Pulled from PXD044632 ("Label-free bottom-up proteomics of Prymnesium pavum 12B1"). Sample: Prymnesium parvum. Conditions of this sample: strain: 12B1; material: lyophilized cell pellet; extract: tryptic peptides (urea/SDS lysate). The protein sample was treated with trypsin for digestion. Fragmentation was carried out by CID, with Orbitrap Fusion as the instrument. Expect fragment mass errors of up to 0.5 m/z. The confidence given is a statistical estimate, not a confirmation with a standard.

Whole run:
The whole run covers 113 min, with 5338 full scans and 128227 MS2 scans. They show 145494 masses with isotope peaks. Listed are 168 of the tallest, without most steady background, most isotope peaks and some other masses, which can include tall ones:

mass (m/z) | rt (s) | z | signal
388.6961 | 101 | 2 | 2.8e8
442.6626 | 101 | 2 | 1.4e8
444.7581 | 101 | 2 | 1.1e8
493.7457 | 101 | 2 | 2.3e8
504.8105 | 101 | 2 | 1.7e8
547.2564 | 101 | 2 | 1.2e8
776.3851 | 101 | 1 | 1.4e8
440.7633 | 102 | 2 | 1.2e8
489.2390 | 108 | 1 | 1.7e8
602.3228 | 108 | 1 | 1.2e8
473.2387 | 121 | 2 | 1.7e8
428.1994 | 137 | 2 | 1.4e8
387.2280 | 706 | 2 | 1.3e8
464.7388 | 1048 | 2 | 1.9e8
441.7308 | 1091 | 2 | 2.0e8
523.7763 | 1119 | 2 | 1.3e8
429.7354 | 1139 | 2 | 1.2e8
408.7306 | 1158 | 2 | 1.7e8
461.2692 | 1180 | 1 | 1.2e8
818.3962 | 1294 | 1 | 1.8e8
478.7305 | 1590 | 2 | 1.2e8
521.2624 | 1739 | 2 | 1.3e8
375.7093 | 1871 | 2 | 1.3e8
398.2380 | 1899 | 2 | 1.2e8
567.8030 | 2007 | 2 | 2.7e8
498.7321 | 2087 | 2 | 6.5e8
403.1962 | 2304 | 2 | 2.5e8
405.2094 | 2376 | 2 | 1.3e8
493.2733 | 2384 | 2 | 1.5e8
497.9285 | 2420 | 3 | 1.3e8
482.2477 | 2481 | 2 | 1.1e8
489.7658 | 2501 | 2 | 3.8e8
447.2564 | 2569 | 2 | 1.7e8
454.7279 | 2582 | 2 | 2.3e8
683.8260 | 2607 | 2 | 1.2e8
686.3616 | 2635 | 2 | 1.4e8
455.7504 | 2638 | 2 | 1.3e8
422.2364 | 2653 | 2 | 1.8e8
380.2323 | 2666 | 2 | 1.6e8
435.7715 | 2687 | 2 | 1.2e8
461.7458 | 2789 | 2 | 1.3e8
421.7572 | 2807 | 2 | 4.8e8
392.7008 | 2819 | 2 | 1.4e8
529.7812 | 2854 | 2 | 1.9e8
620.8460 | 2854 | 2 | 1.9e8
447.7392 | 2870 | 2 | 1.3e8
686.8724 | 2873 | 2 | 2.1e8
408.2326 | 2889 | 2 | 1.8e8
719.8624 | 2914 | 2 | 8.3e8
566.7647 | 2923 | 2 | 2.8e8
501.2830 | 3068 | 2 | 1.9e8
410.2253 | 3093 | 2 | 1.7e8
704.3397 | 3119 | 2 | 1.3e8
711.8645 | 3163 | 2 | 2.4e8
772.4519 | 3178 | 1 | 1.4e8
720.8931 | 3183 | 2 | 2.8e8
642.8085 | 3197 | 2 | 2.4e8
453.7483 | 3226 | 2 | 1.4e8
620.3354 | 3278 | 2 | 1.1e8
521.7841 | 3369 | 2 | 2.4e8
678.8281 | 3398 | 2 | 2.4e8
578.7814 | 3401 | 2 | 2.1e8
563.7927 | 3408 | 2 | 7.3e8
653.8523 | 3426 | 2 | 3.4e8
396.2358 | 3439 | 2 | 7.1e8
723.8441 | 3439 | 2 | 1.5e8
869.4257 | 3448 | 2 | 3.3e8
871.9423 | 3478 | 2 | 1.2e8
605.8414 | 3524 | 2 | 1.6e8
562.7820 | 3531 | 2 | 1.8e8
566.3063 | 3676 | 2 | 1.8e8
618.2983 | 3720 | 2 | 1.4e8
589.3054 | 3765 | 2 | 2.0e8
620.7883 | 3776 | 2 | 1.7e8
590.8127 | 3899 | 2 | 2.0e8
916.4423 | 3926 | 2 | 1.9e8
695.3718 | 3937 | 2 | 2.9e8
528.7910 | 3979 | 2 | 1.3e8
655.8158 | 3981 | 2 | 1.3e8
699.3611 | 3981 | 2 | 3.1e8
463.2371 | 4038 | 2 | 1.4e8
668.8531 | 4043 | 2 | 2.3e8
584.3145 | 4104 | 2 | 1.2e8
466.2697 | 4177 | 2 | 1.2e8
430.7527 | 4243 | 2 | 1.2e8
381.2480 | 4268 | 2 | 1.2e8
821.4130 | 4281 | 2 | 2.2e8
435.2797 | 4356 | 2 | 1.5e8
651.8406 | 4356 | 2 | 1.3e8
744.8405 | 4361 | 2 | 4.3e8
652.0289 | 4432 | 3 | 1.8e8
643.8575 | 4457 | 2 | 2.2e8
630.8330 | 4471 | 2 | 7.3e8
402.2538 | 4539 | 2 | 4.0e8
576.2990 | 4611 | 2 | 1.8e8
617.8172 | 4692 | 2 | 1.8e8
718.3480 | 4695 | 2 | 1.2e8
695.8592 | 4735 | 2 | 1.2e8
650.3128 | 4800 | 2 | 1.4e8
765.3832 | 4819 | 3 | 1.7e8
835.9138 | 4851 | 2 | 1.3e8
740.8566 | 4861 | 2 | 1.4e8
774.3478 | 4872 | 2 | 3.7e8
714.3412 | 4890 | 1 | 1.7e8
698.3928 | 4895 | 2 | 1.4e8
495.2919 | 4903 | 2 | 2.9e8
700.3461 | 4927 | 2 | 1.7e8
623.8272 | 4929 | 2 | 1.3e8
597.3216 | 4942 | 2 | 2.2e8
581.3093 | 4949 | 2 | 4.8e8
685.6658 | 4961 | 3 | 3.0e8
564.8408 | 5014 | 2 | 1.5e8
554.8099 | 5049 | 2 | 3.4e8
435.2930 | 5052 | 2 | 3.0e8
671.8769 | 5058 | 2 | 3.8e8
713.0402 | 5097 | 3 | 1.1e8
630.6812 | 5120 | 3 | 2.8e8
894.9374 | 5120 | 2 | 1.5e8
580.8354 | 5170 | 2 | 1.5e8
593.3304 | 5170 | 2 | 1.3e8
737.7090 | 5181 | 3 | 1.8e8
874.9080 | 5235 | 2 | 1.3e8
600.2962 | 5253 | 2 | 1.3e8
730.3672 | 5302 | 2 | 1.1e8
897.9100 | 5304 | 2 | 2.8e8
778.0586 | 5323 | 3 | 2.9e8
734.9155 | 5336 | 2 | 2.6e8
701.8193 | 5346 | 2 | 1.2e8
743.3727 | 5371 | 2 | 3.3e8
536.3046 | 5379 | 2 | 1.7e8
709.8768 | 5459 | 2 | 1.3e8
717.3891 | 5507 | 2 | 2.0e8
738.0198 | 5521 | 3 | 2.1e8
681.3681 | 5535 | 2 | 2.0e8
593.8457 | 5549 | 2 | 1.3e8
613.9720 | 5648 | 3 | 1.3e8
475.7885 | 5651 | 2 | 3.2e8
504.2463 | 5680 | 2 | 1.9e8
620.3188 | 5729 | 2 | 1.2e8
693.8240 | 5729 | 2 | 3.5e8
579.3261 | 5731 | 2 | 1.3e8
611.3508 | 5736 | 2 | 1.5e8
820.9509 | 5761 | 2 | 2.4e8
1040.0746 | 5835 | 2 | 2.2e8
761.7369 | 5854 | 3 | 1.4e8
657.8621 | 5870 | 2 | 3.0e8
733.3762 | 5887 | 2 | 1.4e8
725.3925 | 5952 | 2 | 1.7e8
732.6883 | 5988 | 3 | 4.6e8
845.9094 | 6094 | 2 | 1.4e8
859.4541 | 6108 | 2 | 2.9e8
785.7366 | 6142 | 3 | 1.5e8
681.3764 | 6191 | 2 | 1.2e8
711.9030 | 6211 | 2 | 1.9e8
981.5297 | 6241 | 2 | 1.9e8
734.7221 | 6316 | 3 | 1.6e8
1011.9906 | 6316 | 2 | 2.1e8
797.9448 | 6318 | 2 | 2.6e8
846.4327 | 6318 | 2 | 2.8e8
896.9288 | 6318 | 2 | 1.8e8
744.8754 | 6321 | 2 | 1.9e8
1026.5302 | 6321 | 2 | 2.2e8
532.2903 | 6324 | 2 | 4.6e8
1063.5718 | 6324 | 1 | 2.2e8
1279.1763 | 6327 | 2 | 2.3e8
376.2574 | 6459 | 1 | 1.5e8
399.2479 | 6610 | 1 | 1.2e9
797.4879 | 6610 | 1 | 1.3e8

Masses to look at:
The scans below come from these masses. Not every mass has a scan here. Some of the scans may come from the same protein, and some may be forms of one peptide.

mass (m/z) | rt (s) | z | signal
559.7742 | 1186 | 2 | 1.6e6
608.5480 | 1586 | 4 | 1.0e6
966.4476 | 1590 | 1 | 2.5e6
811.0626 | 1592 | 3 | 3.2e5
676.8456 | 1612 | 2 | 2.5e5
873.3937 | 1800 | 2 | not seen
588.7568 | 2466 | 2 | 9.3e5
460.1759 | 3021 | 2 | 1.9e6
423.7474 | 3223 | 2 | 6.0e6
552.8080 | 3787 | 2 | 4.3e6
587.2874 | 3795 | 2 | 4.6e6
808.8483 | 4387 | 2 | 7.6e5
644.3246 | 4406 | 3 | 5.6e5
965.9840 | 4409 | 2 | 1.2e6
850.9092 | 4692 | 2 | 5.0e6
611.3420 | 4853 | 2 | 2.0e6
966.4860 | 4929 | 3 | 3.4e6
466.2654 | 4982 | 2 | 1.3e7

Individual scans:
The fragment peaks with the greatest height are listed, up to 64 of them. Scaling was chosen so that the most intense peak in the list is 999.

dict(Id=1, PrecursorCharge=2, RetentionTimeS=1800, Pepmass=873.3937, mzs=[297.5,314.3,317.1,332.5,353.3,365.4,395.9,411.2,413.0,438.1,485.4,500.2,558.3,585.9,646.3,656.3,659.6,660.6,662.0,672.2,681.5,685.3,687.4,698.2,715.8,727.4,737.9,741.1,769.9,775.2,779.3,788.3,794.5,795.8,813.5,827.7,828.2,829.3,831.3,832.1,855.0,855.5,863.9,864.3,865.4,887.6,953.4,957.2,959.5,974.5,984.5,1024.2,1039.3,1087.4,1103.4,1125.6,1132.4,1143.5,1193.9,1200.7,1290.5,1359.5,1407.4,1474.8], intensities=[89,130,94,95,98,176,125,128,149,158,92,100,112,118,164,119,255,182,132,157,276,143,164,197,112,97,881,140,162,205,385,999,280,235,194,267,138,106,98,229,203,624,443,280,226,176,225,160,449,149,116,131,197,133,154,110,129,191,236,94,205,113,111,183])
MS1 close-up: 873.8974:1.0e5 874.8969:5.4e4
Marked peaks:
ion	m/z
y6	659.6
y7 +E	788.3
y9 +EG	974.5
y15^2	737.9
b12	1087.4
a6	485.4
y15 or b16	1474.8
Best candidate: VATPSGTGTEGEGNESPR
Estimated probability: 0.90
Protein: RING-type domain-containing protein (AB1Y20_015791, A0AB34K3Z5)

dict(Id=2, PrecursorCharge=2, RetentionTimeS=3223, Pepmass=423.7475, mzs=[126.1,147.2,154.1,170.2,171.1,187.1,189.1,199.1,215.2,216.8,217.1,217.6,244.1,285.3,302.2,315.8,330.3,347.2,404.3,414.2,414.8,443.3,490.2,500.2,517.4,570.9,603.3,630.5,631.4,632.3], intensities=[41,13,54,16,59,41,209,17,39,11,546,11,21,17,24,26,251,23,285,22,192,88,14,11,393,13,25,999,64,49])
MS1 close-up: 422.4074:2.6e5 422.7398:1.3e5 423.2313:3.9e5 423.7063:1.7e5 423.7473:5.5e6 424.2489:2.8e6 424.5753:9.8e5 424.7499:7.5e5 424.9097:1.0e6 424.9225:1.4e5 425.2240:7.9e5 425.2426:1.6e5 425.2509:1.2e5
Marked peaks:
ion	m/z
y1 +K	147.2
y3 +SL	347.2
y4 +G	404.3
y5 +L	517.4
y6 +I	630.5
y6^2	315.8
b2 +SE	217.1
b4 +IL	443.3
b2-18	199.1
a2	189.1
a3	302.2
b3 or y3-17	330.3
prec-18^2	414.8
y6 13C	631.4
Best candidate: SEILGSLK
Estimated probability: 0.99
Protein: MHD domain-containing protein (AB1Y20_005811, A0AB34J213)

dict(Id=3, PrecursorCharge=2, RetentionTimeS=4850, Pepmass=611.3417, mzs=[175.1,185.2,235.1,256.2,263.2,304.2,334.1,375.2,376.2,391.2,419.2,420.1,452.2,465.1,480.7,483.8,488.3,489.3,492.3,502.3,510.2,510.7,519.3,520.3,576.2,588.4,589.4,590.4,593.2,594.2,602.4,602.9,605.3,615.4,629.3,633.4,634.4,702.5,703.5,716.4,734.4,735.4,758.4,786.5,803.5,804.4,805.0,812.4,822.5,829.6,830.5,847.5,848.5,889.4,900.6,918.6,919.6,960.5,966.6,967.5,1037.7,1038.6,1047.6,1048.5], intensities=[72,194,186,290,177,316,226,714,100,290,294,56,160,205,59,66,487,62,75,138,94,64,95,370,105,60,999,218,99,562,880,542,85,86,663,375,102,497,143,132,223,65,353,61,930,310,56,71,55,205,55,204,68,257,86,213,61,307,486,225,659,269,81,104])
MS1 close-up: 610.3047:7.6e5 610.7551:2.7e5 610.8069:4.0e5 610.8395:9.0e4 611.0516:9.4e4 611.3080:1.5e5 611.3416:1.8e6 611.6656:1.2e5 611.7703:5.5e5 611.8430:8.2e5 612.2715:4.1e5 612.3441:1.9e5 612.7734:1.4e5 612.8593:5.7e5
Marked peaks:
ion	m/z
y1 +R	175.1
y2 +E	304.2
y3 +A	375.2
y4 +L	488.3
y5 +T	589.4
y6 +I	702.5
y7 +T	803.5
y8 +Y	966.6
y8^2	483.8
y9 +A	1037.7
y9^2	519.3
b2 +AL	185.2
b3 +A	256.2
b4 +Y	419.2
b5 +T	520.3
b6 +I	633.4
b7 +T	734.4
b8 +L	847.5
b9 +A	918.6
b10 +E	1047.6
y7-17	786.5
b5-18	502.3
b6-18	615.4
b7-18	716.4
b8-18	829.6
b9-18	900.6
a4	391.2
a5	492.3
prec-18^2	602.4
y3 13C	376.2
b4 13C	420.1
y4 13C	489.3
y5 13C	590.4
b6 13C	634.4
y6 13C	703.5
b7 13C	735.4
y7 13C	804.4
b8 13C	848.5
b9 13C	919.6
y8 13C	967.5
y9 13C	1038.6
Best candidate: ALAYTITLAER
Estimated probability: 0.99
Protein: PH domain-containing protein (AB1Y20_016544, A0AB34IDU8)

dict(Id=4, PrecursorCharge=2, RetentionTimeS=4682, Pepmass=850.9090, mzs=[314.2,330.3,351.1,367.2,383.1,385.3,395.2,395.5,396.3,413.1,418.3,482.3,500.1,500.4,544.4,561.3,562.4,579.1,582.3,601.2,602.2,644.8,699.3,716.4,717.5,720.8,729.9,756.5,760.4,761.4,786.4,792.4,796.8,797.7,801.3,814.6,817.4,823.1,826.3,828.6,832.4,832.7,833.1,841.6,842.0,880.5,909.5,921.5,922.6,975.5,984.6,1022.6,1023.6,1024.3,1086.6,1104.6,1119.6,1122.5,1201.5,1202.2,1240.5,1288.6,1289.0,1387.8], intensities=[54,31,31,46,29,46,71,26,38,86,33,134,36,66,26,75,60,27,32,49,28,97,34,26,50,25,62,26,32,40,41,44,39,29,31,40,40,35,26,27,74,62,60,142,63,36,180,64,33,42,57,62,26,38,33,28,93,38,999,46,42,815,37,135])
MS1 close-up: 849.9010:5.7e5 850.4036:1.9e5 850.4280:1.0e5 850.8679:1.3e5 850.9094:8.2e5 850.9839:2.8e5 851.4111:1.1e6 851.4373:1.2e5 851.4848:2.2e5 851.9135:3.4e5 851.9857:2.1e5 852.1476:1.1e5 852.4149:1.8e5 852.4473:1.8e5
Marked peaks:
ion	m/z
y4	418.3
y7 +DAI	717.5
y9 +EE	975.5
y10 +E	1104.6
y11 +P	1201.5
y12 +S	1288.6
y12^2	644.8
y13 +V	1387.8
b3 +ELA	314.2
b4 +V	413.1
b5 +S	500.4
b9	984.6
y7-18	699.3
y10-18	1086.6
b4-18	395.2
b5-18	482.3
a4	385.3
prec-18^2	841.6
Best candidate: ELAVSPEEEDAIEAAK
Estimated probability: 0.99
Protein: PH domain-containing protein (AB1Y20_016544, A0AB34IDU8)

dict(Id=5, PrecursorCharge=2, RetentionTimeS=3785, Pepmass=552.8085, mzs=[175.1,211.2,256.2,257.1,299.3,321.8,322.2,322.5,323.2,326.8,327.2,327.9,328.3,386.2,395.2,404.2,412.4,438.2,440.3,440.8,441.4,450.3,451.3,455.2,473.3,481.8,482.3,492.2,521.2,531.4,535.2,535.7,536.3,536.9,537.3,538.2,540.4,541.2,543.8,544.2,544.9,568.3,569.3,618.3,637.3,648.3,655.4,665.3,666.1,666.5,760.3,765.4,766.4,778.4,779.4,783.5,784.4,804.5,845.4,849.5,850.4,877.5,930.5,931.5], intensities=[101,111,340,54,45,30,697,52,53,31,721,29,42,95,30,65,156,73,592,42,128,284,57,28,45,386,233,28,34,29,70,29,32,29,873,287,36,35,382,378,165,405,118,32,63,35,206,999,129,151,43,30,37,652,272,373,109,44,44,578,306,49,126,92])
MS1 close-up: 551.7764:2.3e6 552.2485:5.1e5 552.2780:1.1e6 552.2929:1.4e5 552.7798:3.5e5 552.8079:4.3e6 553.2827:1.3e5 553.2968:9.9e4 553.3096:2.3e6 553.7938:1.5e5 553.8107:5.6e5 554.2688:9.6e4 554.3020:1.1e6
Marked peaks:
ion	m/z
y1 +R	175.1
y2 +F	322.2
y3 +Q	450.3
y4 +S	537.3
y5 +Q	665.3
y6 +L	778.4
y7 +A	849.5
y8^2 +I	481.8
b3 +AAI	256.2
b4 +A	327.2
b5 +L	440.3
b6 +Q	568.3
b7 +S	655.4
b8 +Q	783.5
b9 +F	930.5
y5-17	648.3
b7-18	637.3
b8-18	765.4
b8-17	766.4
a4	299.3
a5	412.4
prec-18^2	543.8
y3 13C	451.3
y4 13C	538.2
b6 13C	569.3
y5 13C	666.1
y6 13C	779.4
b8 13C	784.4
y7 13C	850.4
b9 13C	931.5
Best candidate: AAIALQSQFR
Estimated probability: 0.99
Protein: PH domain-containing protein (AB1Y20_016544, A0AB34IDU8)

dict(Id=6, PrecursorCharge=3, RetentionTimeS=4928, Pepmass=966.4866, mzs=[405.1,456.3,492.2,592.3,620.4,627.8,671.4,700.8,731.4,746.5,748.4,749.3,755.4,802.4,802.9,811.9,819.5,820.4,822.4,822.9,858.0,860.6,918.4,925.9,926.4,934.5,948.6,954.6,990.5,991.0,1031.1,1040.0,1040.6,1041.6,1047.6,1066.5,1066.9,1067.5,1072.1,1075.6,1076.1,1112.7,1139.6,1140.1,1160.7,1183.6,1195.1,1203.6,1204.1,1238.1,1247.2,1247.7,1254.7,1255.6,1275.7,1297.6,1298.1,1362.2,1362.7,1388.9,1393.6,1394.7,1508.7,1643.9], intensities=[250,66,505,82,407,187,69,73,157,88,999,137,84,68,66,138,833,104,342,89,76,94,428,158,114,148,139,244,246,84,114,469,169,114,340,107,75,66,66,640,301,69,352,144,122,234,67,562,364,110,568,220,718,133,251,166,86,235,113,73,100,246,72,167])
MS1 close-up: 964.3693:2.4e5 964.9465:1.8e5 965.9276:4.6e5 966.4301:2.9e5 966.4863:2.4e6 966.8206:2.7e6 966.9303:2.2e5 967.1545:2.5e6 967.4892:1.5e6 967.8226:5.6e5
Marked peaks:
ion	m/z
y3 +TER	405.1
y4 +S	492.2
y5 +Q	620.4
y6 +Q	748.4
y7 +A	819.5
y8 +V	918.4
y9 +E	1047.6
y10 +L	1160.7
y11 +D	1275.7
y12 +I	1388.9
y15 +PSA	1643.9
y15^2	822.4
y16^2 +A	858.0
b6	671.4
b11	1112.7
b12 +A	1183.6
b12^2	592.3
b13 +A	1254.7
b13^2	627.8
b16^2 +PSA	755.4
b17^2 +I	811.9
b19^2 +DL	925.9
b20^2 +E	990.5
b21^2 +V	1040.0
b22^2 +A	1075.6
b23^2 +Q	1139.6
b24^2 +Q	1203.6
b25^2 +S	1247.2
b26^2 +T	1297.6
b27^2 +E	1362.2
y6-17	731.4
y7-17	802.4
b16-18^2	746.5
b17-18^2	802.9
b18-18^2	860.6
b21-18^2	1031.1
b22-18^2	1066.5
b25-18^2	1238.1
y6 13C	749.3
y7 13C	820.4
b13 13C	1255.6
Best candidate: NVTSIRPSADAAAPSAIDLEVAQQSTER
Estimated probability: 0.99
Protein: PH domain-containing protein (AB1Y20_016544, A0AB34IDU8)

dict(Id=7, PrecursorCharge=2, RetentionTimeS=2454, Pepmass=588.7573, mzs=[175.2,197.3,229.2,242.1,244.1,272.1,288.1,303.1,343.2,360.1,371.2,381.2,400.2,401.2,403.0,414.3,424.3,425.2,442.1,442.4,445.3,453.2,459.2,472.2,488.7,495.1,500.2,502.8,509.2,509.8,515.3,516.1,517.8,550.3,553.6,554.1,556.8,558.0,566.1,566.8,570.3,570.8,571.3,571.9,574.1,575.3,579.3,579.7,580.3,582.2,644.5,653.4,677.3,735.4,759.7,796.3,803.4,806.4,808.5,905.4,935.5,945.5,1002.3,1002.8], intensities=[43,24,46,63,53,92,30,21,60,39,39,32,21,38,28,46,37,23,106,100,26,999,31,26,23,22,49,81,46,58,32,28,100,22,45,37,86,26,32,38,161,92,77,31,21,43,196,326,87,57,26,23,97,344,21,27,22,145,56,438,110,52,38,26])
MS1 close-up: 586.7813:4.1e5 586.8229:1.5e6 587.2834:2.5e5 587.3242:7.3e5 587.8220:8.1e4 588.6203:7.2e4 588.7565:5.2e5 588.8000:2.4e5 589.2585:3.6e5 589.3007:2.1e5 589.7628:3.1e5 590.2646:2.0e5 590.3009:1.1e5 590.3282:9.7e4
Marked peaks:
ion	m/z
y1 +R	175.2
y5	677.3
y7 +PM	905.4
y7^2	453.2
y8^2 +V	502.8
b3 +GDV	272.1
b5 +PM	500.2
b9	1002.3
a3	244.1
prec-18^2	579.7
Best candidate: GDVPMNC[Carbamidomethyl]VER
Estimated probability: 0.98
Protein: MHD domain-containing protein (AB1Y20_005811, A0AB34J213)

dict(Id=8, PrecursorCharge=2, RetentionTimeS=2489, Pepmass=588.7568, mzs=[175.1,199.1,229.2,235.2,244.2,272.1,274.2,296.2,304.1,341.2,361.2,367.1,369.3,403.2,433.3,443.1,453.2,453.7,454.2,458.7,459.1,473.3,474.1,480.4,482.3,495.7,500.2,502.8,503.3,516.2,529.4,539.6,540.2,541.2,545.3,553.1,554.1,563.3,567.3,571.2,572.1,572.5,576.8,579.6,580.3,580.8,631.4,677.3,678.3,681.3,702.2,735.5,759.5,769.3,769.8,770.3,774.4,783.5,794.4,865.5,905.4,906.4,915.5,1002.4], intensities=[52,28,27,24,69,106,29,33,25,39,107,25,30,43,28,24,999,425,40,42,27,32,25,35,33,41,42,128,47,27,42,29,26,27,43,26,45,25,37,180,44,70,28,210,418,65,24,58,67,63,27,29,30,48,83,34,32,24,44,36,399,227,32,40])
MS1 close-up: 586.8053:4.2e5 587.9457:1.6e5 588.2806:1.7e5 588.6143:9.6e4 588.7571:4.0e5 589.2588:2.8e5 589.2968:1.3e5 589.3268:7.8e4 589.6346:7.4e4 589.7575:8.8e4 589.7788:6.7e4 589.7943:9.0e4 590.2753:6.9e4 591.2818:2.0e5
Same precursor as scan 7. Recurring here: scan 7's b3, b5, b9, y1, y5, y7, y7^2 and y8^2.
Marked peaks:
ion	m/z
y1 +R	175.1
y2 +E	304.1
y3 +V	403.2
y4 +C[Carbamidomethyl]	563.3
y5 +N	677.3
y7 +PM	905.4
y7^2	453.2
y8^2 +V	502.8
b3 +GDV	272.1
b4 +P	369.3
b5 +M	500.2
b9	1002.4
y4-18	545.3
b5-18	482.3
a3	244.2
a4	341.2
prec-18^2	579.6
y7 13C	906.4
Best candidate: GDVPMNC[Carbamidomethyl]VER
Estimated probability: 0.99
Protein: MHD domain-containing protein (AB1Y20_005811, A0AB34J213)

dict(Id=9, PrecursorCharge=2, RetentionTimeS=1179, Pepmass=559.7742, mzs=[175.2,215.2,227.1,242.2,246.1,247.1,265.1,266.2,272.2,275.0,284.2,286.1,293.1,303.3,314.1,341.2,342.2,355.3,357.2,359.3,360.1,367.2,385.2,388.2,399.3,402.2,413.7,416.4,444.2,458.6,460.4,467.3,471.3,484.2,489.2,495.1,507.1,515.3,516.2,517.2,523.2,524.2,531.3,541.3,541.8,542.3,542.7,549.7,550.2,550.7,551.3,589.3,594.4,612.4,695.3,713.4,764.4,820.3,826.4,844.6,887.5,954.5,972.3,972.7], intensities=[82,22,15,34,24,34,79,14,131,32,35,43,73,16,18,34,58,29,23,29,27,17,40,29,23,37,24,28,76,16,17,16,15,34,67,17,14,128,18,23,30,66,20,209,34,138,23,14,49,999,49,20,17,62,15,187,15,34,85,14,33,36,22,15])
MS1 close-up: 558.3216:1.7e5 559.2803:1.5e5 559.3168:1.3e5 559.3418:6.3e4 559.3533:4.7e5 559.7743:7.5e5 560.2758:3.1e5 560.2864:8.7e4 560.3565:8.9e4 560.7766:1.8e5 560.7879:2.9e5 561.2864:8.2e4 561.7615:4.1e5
Marked peaks:
ion	m/z
y2 +HK	284.2
y3 +A	355.3
y4 +E	484.2
y5 +Q	612.4
y6 +T	713.4
y6^2	357.2
y7 +I	826.4
b2 +EY	293.1
b6	764.4
b2-18	275.0
b3-18	388.2
b4-18	489.2
b8-18	954.5
a2	265.1
prec-18^2	550.7
Best candidate: EYITQEAHK
Estimated probability: 0.99
Protein: MHD domain-containing protein (AB1Y20_005811, A0AB34J213)

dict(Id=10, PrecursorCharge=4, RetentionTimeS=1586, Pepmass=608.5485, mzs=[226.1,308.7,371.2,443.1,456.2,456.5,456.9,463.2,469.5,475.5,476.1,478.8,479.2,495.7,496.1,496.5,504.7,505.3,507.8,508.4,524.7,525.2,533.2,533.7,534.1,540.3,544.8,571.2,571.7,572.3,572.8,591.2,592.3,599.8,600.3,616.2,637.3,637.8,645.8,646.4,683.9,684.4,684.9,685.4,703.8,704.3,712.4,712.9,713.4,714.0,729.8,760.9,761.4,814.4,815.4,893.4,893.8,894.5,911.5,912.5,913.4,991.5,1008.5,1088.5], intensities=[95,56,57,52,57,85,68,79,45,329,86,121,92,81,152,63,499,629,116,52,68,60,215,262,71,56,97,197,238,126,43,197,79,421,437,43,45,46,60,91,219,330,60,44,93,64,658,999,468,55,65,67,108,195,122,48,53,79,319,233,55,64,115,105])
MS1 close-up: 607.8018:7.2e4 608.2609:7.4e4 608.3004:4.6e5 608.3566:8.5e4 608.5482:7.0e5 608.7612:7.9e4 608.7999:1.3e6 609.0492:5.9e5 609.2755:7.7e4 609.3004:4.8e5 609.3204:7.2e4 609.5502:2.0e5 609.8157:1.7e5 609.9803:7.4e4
Marked peaks:
ion	m/z
y5	616.2
y5^2	308.7
y8 +PPT	911.5
y9 +P	1008.5
y9^2	504.7
y10^2 +G	533.2
y12^2 +PQ	645.8
b11^2	478.8
b14^2 +GGA	571.7
b16^2 +PQ	683.9
b17^2 +G	712.4
b17^3	475.5
b18^2 +P	760.9
y8-17	894.5
y9-17	991.5
b16^3 or y8^2	456.5
b17-17^2 or b17-18^2	703.8
y7 or b9	814.4
y8 13C	912.5
Best candidate: KKEEGGGAGAAGGAPQGPPPTPDEQK
Estimated probability: 0.90
Protein: PH domain-containing protein (AB1Y20_016544, A0AB34IDU8)

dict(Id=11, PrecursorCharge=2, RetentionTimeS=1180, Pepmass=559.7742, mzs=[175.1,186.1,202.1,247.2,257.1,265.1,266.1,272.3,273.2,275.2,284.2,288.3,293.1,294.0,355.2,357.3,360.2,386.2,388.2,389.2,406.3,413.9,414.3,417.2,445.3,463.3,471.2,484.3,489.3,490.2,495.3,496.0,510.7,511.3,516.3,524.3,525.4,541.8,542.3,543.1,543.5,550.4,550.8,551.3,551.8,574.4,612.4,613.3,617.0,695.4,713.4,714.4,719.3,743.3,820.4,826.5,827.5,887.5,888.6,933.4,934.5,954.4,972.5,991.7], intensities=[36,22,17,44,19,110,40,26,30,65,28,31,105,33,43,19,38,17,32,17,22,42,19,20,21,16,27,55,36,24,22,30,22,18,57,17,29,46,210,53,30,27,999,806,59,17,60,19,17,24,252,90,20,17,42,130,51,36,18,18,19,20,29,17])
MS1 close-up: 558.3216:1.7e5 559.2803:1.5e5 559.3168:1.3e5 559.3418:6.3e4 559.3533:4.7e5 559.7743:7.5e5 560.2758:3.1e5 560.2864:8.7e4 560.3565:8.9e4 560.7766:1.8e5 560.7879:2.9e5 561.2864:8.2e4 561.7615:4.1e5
Same precursor as scan 9 and at about the same time. The peaks in common include scan 9's b2, y2, y3, y4, y5, y6 and y7.
Marked peaks:
ion	m/z
y2 +HK	284.2
y3 +A	355.2
y4 +E	484.3
y5 +Q	612.4
y6 +T	713.4
y7 +I	826.5
y7^2	413.9
y8^2 +Y	495.3
b2 +EY	293.1
b3 +I	406.3
y6-18	695.4
b2-18	275.2
b3-18	388.2
b4-18	489.3
b8-18	954.4
a2	265.1
prec-18^2	550.8
y5 13C	613.3
y6 13C	714.4
y7 13C	827.5
Best candidate: EYITQEAHK
Estimated probability: 0.99
Protein: MHD domain-containing protein (AB1Y20_005811, A0AB34J213)

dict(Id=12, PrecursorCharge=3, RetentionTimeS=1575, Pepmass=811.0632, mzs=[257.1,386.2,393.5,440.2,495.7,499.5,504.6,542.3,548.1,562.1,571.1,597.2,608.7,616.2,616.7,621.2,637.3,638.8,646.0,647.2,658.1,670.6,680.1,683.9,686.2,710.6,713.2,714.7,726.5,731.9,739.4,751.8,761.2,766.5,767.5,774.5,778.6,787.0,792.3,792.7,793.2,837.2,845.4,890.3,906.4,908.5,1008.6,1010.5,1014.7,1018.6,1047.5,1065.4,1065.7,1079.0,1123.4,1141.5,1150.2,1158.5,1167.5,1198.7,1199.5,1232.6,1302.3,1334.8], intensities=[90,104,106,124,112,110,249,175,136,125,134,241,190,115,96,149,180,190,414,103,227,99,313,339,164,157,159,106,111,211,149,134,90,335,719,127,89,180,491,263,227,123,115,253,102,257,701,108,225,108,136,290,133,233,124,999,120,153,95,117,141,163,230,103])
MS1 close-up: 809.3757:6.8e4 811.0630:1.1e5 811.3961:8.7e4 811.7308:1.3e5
Same neutral mass as scan 10, in a different charge state and at about the same time. The peaks in common include that scan's b16^2, b18^2, y5, y9 and y12^2.
Marked peaks:
ion	m/z
y5	616.2
y9	1008.6
y10 +G	1065.4
y12^2 +PQ	646.0
b2 +KK	257.1
b3 +E	386.2
b7	686.2
b14	1141.5
b14^2	571.1
b16^2 +PQ	683.9
b18^2 +GP	761.2
b21^2 +PPT	908.5
y10-18	1047.5
b8-18	739.4
b23^2 or y23-18^2	1014.7
b24^2 or y24-18^2	1079.0
Best candidate: KKEEGGGAGAAGGAPQGPPPTPDEQK
Estimated probability: 0.90
Protein: PH domain-containing protein (AB1Y20_016544, A0AB34IDU8)

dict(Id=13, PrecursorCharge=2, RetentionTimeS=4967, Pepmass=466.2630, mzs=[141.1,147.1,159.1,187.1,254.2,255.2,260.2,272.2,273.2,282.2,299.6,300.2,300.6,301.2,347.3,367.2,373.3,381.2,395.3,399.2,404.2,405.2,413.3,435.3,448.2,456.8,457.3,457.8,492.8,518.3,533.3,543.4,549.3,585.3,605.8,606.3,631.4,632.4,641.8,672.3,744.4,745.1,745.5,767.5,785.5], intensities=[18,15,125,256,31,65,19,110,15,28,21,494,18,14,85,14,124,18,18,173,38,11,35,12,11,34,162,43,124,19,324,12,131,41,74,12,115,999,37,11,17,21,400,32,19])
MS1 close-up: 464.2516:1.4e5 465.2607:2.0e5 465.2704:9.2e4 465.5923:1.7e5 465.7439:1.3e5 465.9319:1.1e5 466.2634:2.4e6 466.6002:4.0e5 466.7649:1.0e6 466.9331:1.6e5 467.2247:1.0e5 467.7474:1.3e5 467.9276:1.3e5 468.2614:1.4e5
Marked peaks:
ion	m/z
y2 +IK	260.2
y3 +S	347.3
y4 +W	533.3
y5 +V	632.4
y6 +I	745.5
y6^2	373.3
b2 +DA	187.1
b3 +I	300.2
b4 +V	399.2
b5 +W	585.3
b6 +S	672.3
b7 +I	785.5
b3-18	282.2
b7-18	767.5
a3	272.2
prec-18^2	457.3
Best candidate: DAIVWSIK
Estimated probability: 0.99
Protein: MHD domain-containing protein (AB1Y20_005811, A0AB34J213)

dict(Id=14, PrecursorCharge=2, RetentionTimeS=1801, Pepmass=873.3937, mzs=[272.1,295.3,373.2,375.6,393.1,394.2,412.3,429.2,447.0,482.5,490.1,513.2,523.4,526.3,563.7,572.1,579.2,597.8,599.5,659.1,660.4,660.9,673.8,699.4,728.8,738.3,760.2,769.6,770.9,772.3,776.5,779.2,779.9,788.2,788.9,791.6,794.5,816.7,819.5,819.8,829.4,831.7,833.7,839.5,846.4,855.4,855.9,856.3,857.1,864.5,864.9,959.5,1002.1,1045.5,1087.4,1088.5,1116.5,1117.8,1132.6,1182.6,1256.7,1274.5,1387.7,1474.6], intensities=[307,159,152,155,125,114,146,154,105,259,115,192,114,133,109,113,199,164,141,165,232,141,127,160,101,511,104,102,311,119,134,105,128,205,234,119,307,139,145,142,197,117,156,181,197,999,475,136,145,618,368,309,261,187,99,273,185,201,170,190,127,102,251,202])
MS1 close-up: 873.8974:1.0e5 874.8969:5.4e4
The same precursor as scan 1 and at about the same time. Shared peaks include that scan's b12, y6 and y7.
Marked peaks:
ion	m/z
y6	659.1
y7 +E	788.2
b6	513.2
b9 +TGT	772.3
b12 +EGE	1087.4
a13	1116.5
y2 or b3	272.1
y15 or b16	1474.6
prec-18^2	864.5
Best candidate: VATPSGTGTEGEGNESPR
Estimated probability: 0.90
Protein: RING-type domain-containing protein (AB1Y20_015791, A0AB34K3Z5)

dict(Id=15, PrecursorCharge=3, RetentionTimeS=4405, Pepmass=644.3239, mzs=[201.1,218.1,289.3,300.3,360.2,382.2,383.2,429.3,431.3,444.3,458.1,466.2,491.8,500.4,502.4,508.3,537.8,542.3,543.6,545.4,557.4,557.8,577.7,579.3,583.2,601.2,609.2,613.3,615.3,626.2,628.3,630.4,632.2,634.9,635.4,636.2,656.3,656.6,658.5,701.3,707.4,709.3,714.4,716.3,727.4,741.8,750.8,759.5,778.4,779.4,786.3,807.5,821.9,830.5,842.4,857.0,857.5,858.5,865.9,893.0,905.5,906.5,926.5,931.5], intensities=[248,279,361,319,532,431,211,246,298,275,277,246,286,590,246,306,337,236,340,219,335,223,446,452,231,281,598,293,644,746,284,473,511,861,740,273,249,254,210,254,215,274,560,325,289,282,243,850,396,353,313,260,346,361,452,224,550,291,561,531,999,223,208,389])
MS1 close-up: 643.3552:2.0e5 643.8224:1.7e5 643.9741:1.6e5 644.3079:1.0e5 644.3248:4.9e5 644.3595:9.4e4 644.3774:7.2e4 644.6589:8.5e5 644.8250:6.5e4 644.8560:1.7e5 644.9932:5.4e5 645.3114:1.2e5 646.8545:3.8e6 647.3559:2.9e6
Marked peaks:
ion	m/z
y2 +AK	218.1
y3 +A	289.3
y4 +A	360.2
y5 +A	431.3
y6 +A	502.4
y7 +Q	630.4
y8 +E	759.5
y9 +A	830.5
y10 +T	931.5
y10^2	466.2
y12^2 +SA	545.4
y13^2 +Q	609.2
y15^2 +TL	716.3
y18^2 +VEA	865.9
b2 +AE	201.1
b3 +V	300.3
b4 +E	429.3
b5 +A	500.4
b7 +TL	714.4
b8 +Q	842.4
b15^2	750.8
b16^2 +A	786.3
b17^2 +A	821.9
b18^2 +A	857.5
b19^2 +A	893.0
y17-18^2	807.5
b6-18	583.2
b10-18^2	491.8
b11-18^2	542.3
Best candidate: AEVEATLQSATAEQAAAAAK
Estimated probability: 0.99
Protein: PH domain-containing protein (AB1Y20_016544, A0AB34IDU8)

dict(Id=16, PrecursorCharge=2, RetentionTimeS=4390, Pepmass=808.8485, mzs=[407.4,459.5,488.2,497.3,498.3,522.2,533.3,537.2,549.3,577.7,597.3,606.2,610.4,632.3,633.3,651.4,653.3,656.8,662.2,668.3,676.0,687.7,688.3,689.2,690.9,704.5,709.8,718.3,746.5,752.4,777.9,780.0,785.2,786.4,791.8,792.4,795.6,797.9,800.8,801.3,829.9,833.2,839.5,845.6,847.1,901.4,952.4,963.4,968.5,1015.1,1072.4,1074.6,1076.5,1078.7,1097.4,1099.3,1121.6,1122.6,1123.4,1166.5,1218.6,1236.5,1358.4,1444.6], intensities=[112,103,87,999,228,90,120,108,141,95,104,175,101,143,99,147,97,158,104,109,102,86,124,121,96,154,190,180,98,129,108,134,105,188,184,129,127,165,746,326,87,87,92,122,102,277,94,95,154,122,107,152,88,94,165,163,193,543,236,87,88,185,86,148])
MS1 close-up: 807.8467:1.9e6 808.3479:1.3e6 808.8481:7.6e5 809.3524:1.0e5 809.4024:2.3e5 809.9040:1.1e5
Marked peaks: no ion series assigned
Best candidate: not identified

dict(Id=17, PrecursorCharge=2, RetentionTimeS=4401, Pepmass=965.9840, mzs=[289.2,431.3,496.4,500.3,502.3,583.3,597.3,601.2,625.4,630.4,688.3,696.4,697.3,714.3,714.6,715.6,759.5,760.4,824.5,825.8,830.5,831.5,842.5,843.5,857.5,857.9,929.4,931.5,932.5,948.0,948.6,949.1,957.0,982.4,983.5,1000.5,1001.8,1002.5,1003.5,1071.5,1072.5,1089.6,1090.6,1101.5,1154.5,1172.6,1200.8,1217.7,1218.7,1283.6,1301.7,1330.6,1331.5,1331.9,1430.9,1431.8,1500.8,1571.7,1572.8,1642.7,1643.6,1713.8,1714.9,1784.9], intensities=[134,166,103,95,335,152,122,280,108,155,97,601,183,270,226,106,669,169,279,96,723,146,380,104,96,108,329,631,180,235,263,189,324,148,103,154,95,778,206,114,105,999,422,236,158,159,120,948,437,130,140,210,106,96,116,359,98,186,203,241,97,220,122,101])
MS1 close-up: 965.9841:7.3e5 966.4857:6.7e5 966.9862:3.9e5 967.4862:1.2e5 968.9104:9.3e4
Same neutral mass as scan 15, at another charge and at about the same time. Recurring here: that scan's b8, y3, y5, y6, y7, y8, y9 and y10.
Marked peaks:
ion	m/z
y3 +AAK	289.2
y5 +AA	431.3
y6 +A	502.3
y7 +Q	630.4
y8 +E	759.5
y9 +A	830.5
y10 +T	931.5
y11 +A	1002.5
y12 +S	1089.6
y13 +Q	1217.7
y14 +L	1330.6
y15 +T	1431.8
b5	500.3
b6 +T	601.2
b7 +L	714.3
b8 +Q	842.5
b9 +S	929.4
b10 +A	1000.5
b11 +T	1101.5
b12 +A	1172.6
b13 +E	1301.7
b15 +QA	1500.8
b16 +A	1571.7
b17 +A	1642.7
b18 +A	1713.8
b19 +A	1784.9
y12-18	1071.5
b6-18	583.3
b7-18	696.4
b8-18	824.5
b10-18	982.4
b12-18	1154.5
b13-18	1283.6
prec-18^2	957.0
b7-18 13C	697.3
y8 13C	760.4
y9 13C	831.5
b8 13C	843.5
y10 13C	932.5
y11 13C	1003.5
y12 13C	1090.6
y13 13C	1218.7
y14 13C	1331.5
b16 13C	1572.8
b17 13C	1643.6
b18 13C	1714.9
Best candidate: AEVEATLQSATAEQAAAAAK
Estimated probability: 0.99
Protein: PH domain-containing protein (AB1Y20_016544, A0AB34IDU8)

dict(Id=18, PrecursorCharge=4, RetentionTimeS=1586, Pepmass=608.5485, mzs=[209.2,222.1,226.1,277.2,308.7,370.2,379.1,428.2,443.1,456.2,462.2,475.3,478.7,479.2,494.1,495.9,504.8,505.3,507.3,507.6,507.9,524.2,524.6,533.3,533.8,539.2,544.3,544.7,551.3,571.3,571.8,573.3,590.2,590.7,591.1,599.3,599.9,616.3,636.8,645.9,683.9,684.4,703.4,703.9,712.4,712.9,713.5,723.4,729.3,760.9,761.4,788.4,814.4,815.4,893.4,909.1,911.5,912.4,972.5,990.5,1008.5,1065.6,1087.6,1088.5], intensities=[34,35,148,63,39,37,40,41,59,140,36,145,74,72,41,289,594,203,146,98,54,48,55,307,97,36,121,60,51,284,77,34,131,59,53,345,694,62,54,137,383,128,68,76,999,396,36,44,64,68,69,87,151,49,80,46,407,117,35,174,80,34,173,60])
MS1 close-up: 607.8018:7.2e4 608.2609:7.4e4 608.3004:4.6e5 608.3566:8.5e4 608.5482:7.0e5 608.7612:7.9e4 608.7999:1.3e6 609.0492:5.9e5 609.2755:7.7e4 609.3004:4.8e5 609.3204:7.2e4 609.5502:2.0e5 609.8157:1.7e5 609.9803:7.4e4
Same precursor as scan 10 and at about the same time. Shared peaks include scan 10's b18^2, y5, y5^2, y8, y9, y9^2, y10^2 and y12^2.
Marked peaks:
ion	m/z
y5	616.3
y5^2	308.7
y8 +PPT	911.5
y9 +P	1008.5
y9^2	504.8
y10 +G	1065.6
y10^2	533.3
y12^2 +PQ	645.9
b12^2	507.3
b14^2 +GA	571.3
b16^2 +PQ	683.9
b17^2 +G	712.4
b17^3	475.3
b18^2 +P	760.9
y5-17	599.3
y9-18	990.5
a5	544.3
y8^2 or b16^3	456.2
y7 or b9	814.4
y8 13C	912.4
Best candidate: KKEEGGGAGAAGGAPQGPPPTPDEQK
Estimated probability: 0.90
Protein: PH domain-containing protein (AB1Y20_016544, A0AB34IDU8)

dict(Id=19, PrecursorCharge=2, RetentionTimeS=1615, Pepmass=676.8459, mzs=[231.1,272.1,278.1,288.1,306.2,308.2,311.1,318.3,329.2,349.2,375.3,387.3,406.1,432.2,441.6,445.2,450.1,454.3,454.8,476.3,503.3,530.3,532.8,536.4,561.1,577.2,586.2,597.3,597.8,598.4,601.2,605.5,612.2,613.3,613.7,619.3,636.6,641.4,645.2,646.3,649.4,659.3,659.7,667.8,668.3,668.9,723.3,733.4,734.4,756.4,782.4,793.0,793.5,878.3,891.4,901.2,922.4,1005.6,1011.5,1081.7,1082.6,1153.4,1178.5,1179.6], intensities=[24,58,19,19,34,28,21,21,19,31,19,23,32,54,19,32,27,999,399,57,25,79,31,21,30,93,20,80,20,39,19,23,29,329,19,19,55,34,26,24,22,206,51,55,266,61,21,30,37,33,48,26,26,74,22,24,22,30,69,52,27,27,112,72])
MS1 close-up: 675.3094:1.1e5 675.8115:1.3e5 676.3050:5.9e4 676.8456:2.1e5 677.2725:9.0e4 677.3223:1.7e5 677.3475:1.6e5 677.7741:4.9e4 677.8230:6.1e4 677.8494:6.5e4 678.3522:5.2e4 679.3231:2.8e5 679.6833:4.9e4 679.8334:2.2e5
Marked peaks: no ion series assigned
Best candidate: not identified

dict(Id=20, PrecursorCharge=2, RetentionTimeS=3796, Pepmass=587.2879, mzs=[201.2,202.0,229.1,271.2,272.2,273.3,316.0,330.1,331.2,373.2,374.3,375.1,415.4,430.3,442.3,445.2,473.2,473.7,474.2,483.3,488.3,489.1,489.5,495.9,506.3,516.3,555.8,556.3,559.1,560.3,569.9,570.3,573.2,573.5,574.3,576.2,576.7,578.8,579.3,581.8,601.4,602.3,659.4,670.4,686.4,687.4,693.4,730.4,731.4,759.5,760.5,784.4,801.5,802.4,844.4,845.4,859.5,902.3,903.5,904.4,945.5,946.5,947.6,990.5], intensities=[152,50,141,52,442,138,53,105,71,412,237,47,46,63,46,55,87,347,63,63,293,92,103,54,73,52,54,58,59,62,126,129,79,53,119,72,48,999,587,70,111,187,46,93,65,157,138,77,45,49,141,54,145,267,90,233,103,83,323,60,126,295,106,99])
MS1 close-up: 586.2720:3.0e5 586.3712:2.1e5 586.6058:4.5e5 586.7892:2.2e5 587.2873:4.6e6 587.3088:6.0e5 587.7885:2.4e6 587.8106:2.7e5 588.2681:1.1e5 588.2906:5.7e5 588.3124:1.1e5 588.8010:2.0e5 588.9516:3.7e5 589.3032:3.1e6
Marked peaks:
ion	m/z
y2 +PR	272.2
y3 +T	373.2
y4 +D	488.3
y5 +L	601.4
y7 +DQ	844.4
y8 +T	945.5
y8^2	473.7
b2 +DL	229.1
b3 +T	330.1
b4 +D	445.2
b5 +Q	573.2
b6 +L	686.4
b7 +D	801.5
b8 +T	902.3
b5-17	556.3
b7-17	784.4
a2	201.2
y4 13C	489.1
Best candidate: DLTDQLDTPR
Estimated probability: 0.99
Protein: PH domain-containing protein (AB1Y20_016544, A0AB34IDU8)

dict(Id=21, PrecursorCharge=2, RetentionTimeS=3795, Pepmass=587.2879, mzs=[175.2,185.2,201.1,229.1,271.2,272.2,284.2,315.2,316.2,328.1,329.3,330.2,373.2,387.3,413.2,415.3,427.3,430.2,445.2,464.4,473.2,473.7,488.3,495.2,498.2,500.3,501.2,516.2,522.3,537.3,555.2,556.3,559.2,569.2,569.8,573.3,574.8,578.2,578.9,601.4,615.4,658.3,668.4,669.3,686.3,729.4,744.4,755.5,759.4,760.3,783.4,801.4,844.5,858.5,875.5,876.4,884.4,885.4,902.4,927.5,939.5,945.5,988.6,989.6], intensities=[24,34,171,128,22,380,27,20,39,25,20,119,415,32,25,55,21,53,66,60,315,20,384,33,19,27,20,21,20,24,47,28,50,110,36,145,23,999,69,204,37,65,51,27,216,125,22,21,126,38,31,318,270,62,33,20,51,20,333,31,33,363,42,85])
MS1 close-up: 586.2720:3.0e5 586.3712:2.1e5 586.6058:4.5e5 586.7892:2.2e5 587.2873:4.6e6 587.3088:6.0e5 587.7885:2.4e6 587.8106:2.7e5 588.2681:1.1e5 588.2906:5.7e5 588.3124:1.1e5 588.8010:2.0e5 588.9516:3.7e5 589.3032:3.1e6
Same precursor as scan 20 and at about the same time. Recurring here: scan 20's b8, y2, y3, y4, y5, y7, y8 and y8^2.
Marked peaks:
ion	m/z
y1 +R	175.2
y2 +P	272.2
y3 +T	373.2
y4 +D	488.3
y5 +L	601.4
y6 +Q	729.4
y7 +D	844.5
y8 +T	945.5
y8^2	473.2
b2 +DL	229.1
b3 +T	330.2
b4 +D	445.2
b5 +Q	573.3
b6 +L	686.3
b7 +D	801.4
b8 +T	902.4
y8-18	927.5
b4-18	427.3
b5-18	555.2
b6-18	668.4
b7-18	783.4
b8-18	884.4
a2	201.1
a6	658.3
prec-18^2	578.2
Best candidate: DLTDQLDTPR
Estimated probability: 0.99
Protein: PH domain-containing protein (AB1Y20_016544, A0AB34IDU8)

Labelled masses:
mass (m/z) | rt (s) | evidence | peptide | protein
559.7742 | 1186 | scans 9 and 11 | EYITQEAHK | MHD domain-containing protein (A0AB34J213)
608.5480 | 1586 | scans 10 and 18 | KKEEGGGAGAAGGAPQGPPPTPDEQK | PH domain-containing protein (A0AB34IDU8)
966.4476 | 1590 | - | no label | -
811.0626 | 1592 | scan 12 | KKEEGGGAGAAGGAPQGPPPTPDEQK | PH domain-containing protein (A0AB34IDU8)
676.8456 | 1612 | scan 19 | no label | -
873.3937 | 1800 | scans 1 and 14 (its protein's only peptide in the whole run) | VATPSGTGTEGEGNESPR | RING-type domain-containing protein (A0AB34K3Z5) (rests on one peptide)
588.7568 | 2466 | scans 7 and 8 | GDVPMNC[Carbamidomethyl]VER | MHD domain-containing protein (A0AB34J213)
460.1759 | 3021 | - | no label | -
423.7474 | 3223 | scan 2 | SEILGSLK | MHD domain-containing protein (A0AB34J213)
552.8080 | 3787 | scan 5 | AAIALQSQFR | PH domain-containing protein (A0AB34IDU8)
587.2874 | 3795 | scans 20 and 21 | DLTDQLDTPR | PH domain-containing protein (A0AB34IDU8)
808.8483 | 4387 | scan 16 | no label | -
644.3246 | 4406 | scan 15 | AEVEATLQSATAEQAAAAAK | PH domain-containing protein (A0AB34IDU8)
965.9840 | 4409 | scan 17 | AEVEATLQSATAEQAAAAAK | PH domain-containing protein (A0AB34IDU8)
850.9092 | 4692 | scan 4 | ELAVSPEEEDAIEAAK | PH domain-containing protein (A0AB34IDU8)
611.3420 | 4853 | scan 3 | ALAYTITLAER | PH domain-containing protein (A0AB34IDU8)
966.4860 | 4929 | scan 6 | NVTSIRPSADAAAPSAIDLEVAQQSTER | PH domain-containing protein (A0AB34IDU8)
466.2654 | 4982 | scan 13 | DAIVWSIK | MHD domain-containing protein (A0AB34J213)

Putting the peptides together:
- Scans 2, 7, 8, 9, 11 and 13: 4 peptides of MHD domain-containing protein (AB1Y20_005811, A0AB34J213). These scans cover residues 23-32, 132-140, 189-196 and 343-350 of its 428 residues.
- Scans 3, 4, 5, 6, 10, 12, 15, 17, 18, 20 and 21: 7 peptides of PH domain-containing protein (AB1Y20_016544, A0AB34IDU8). These scans cover residues 53-80, 163-172, 278-313, 346-361, 478-488 and 496-515 of its 681 residues.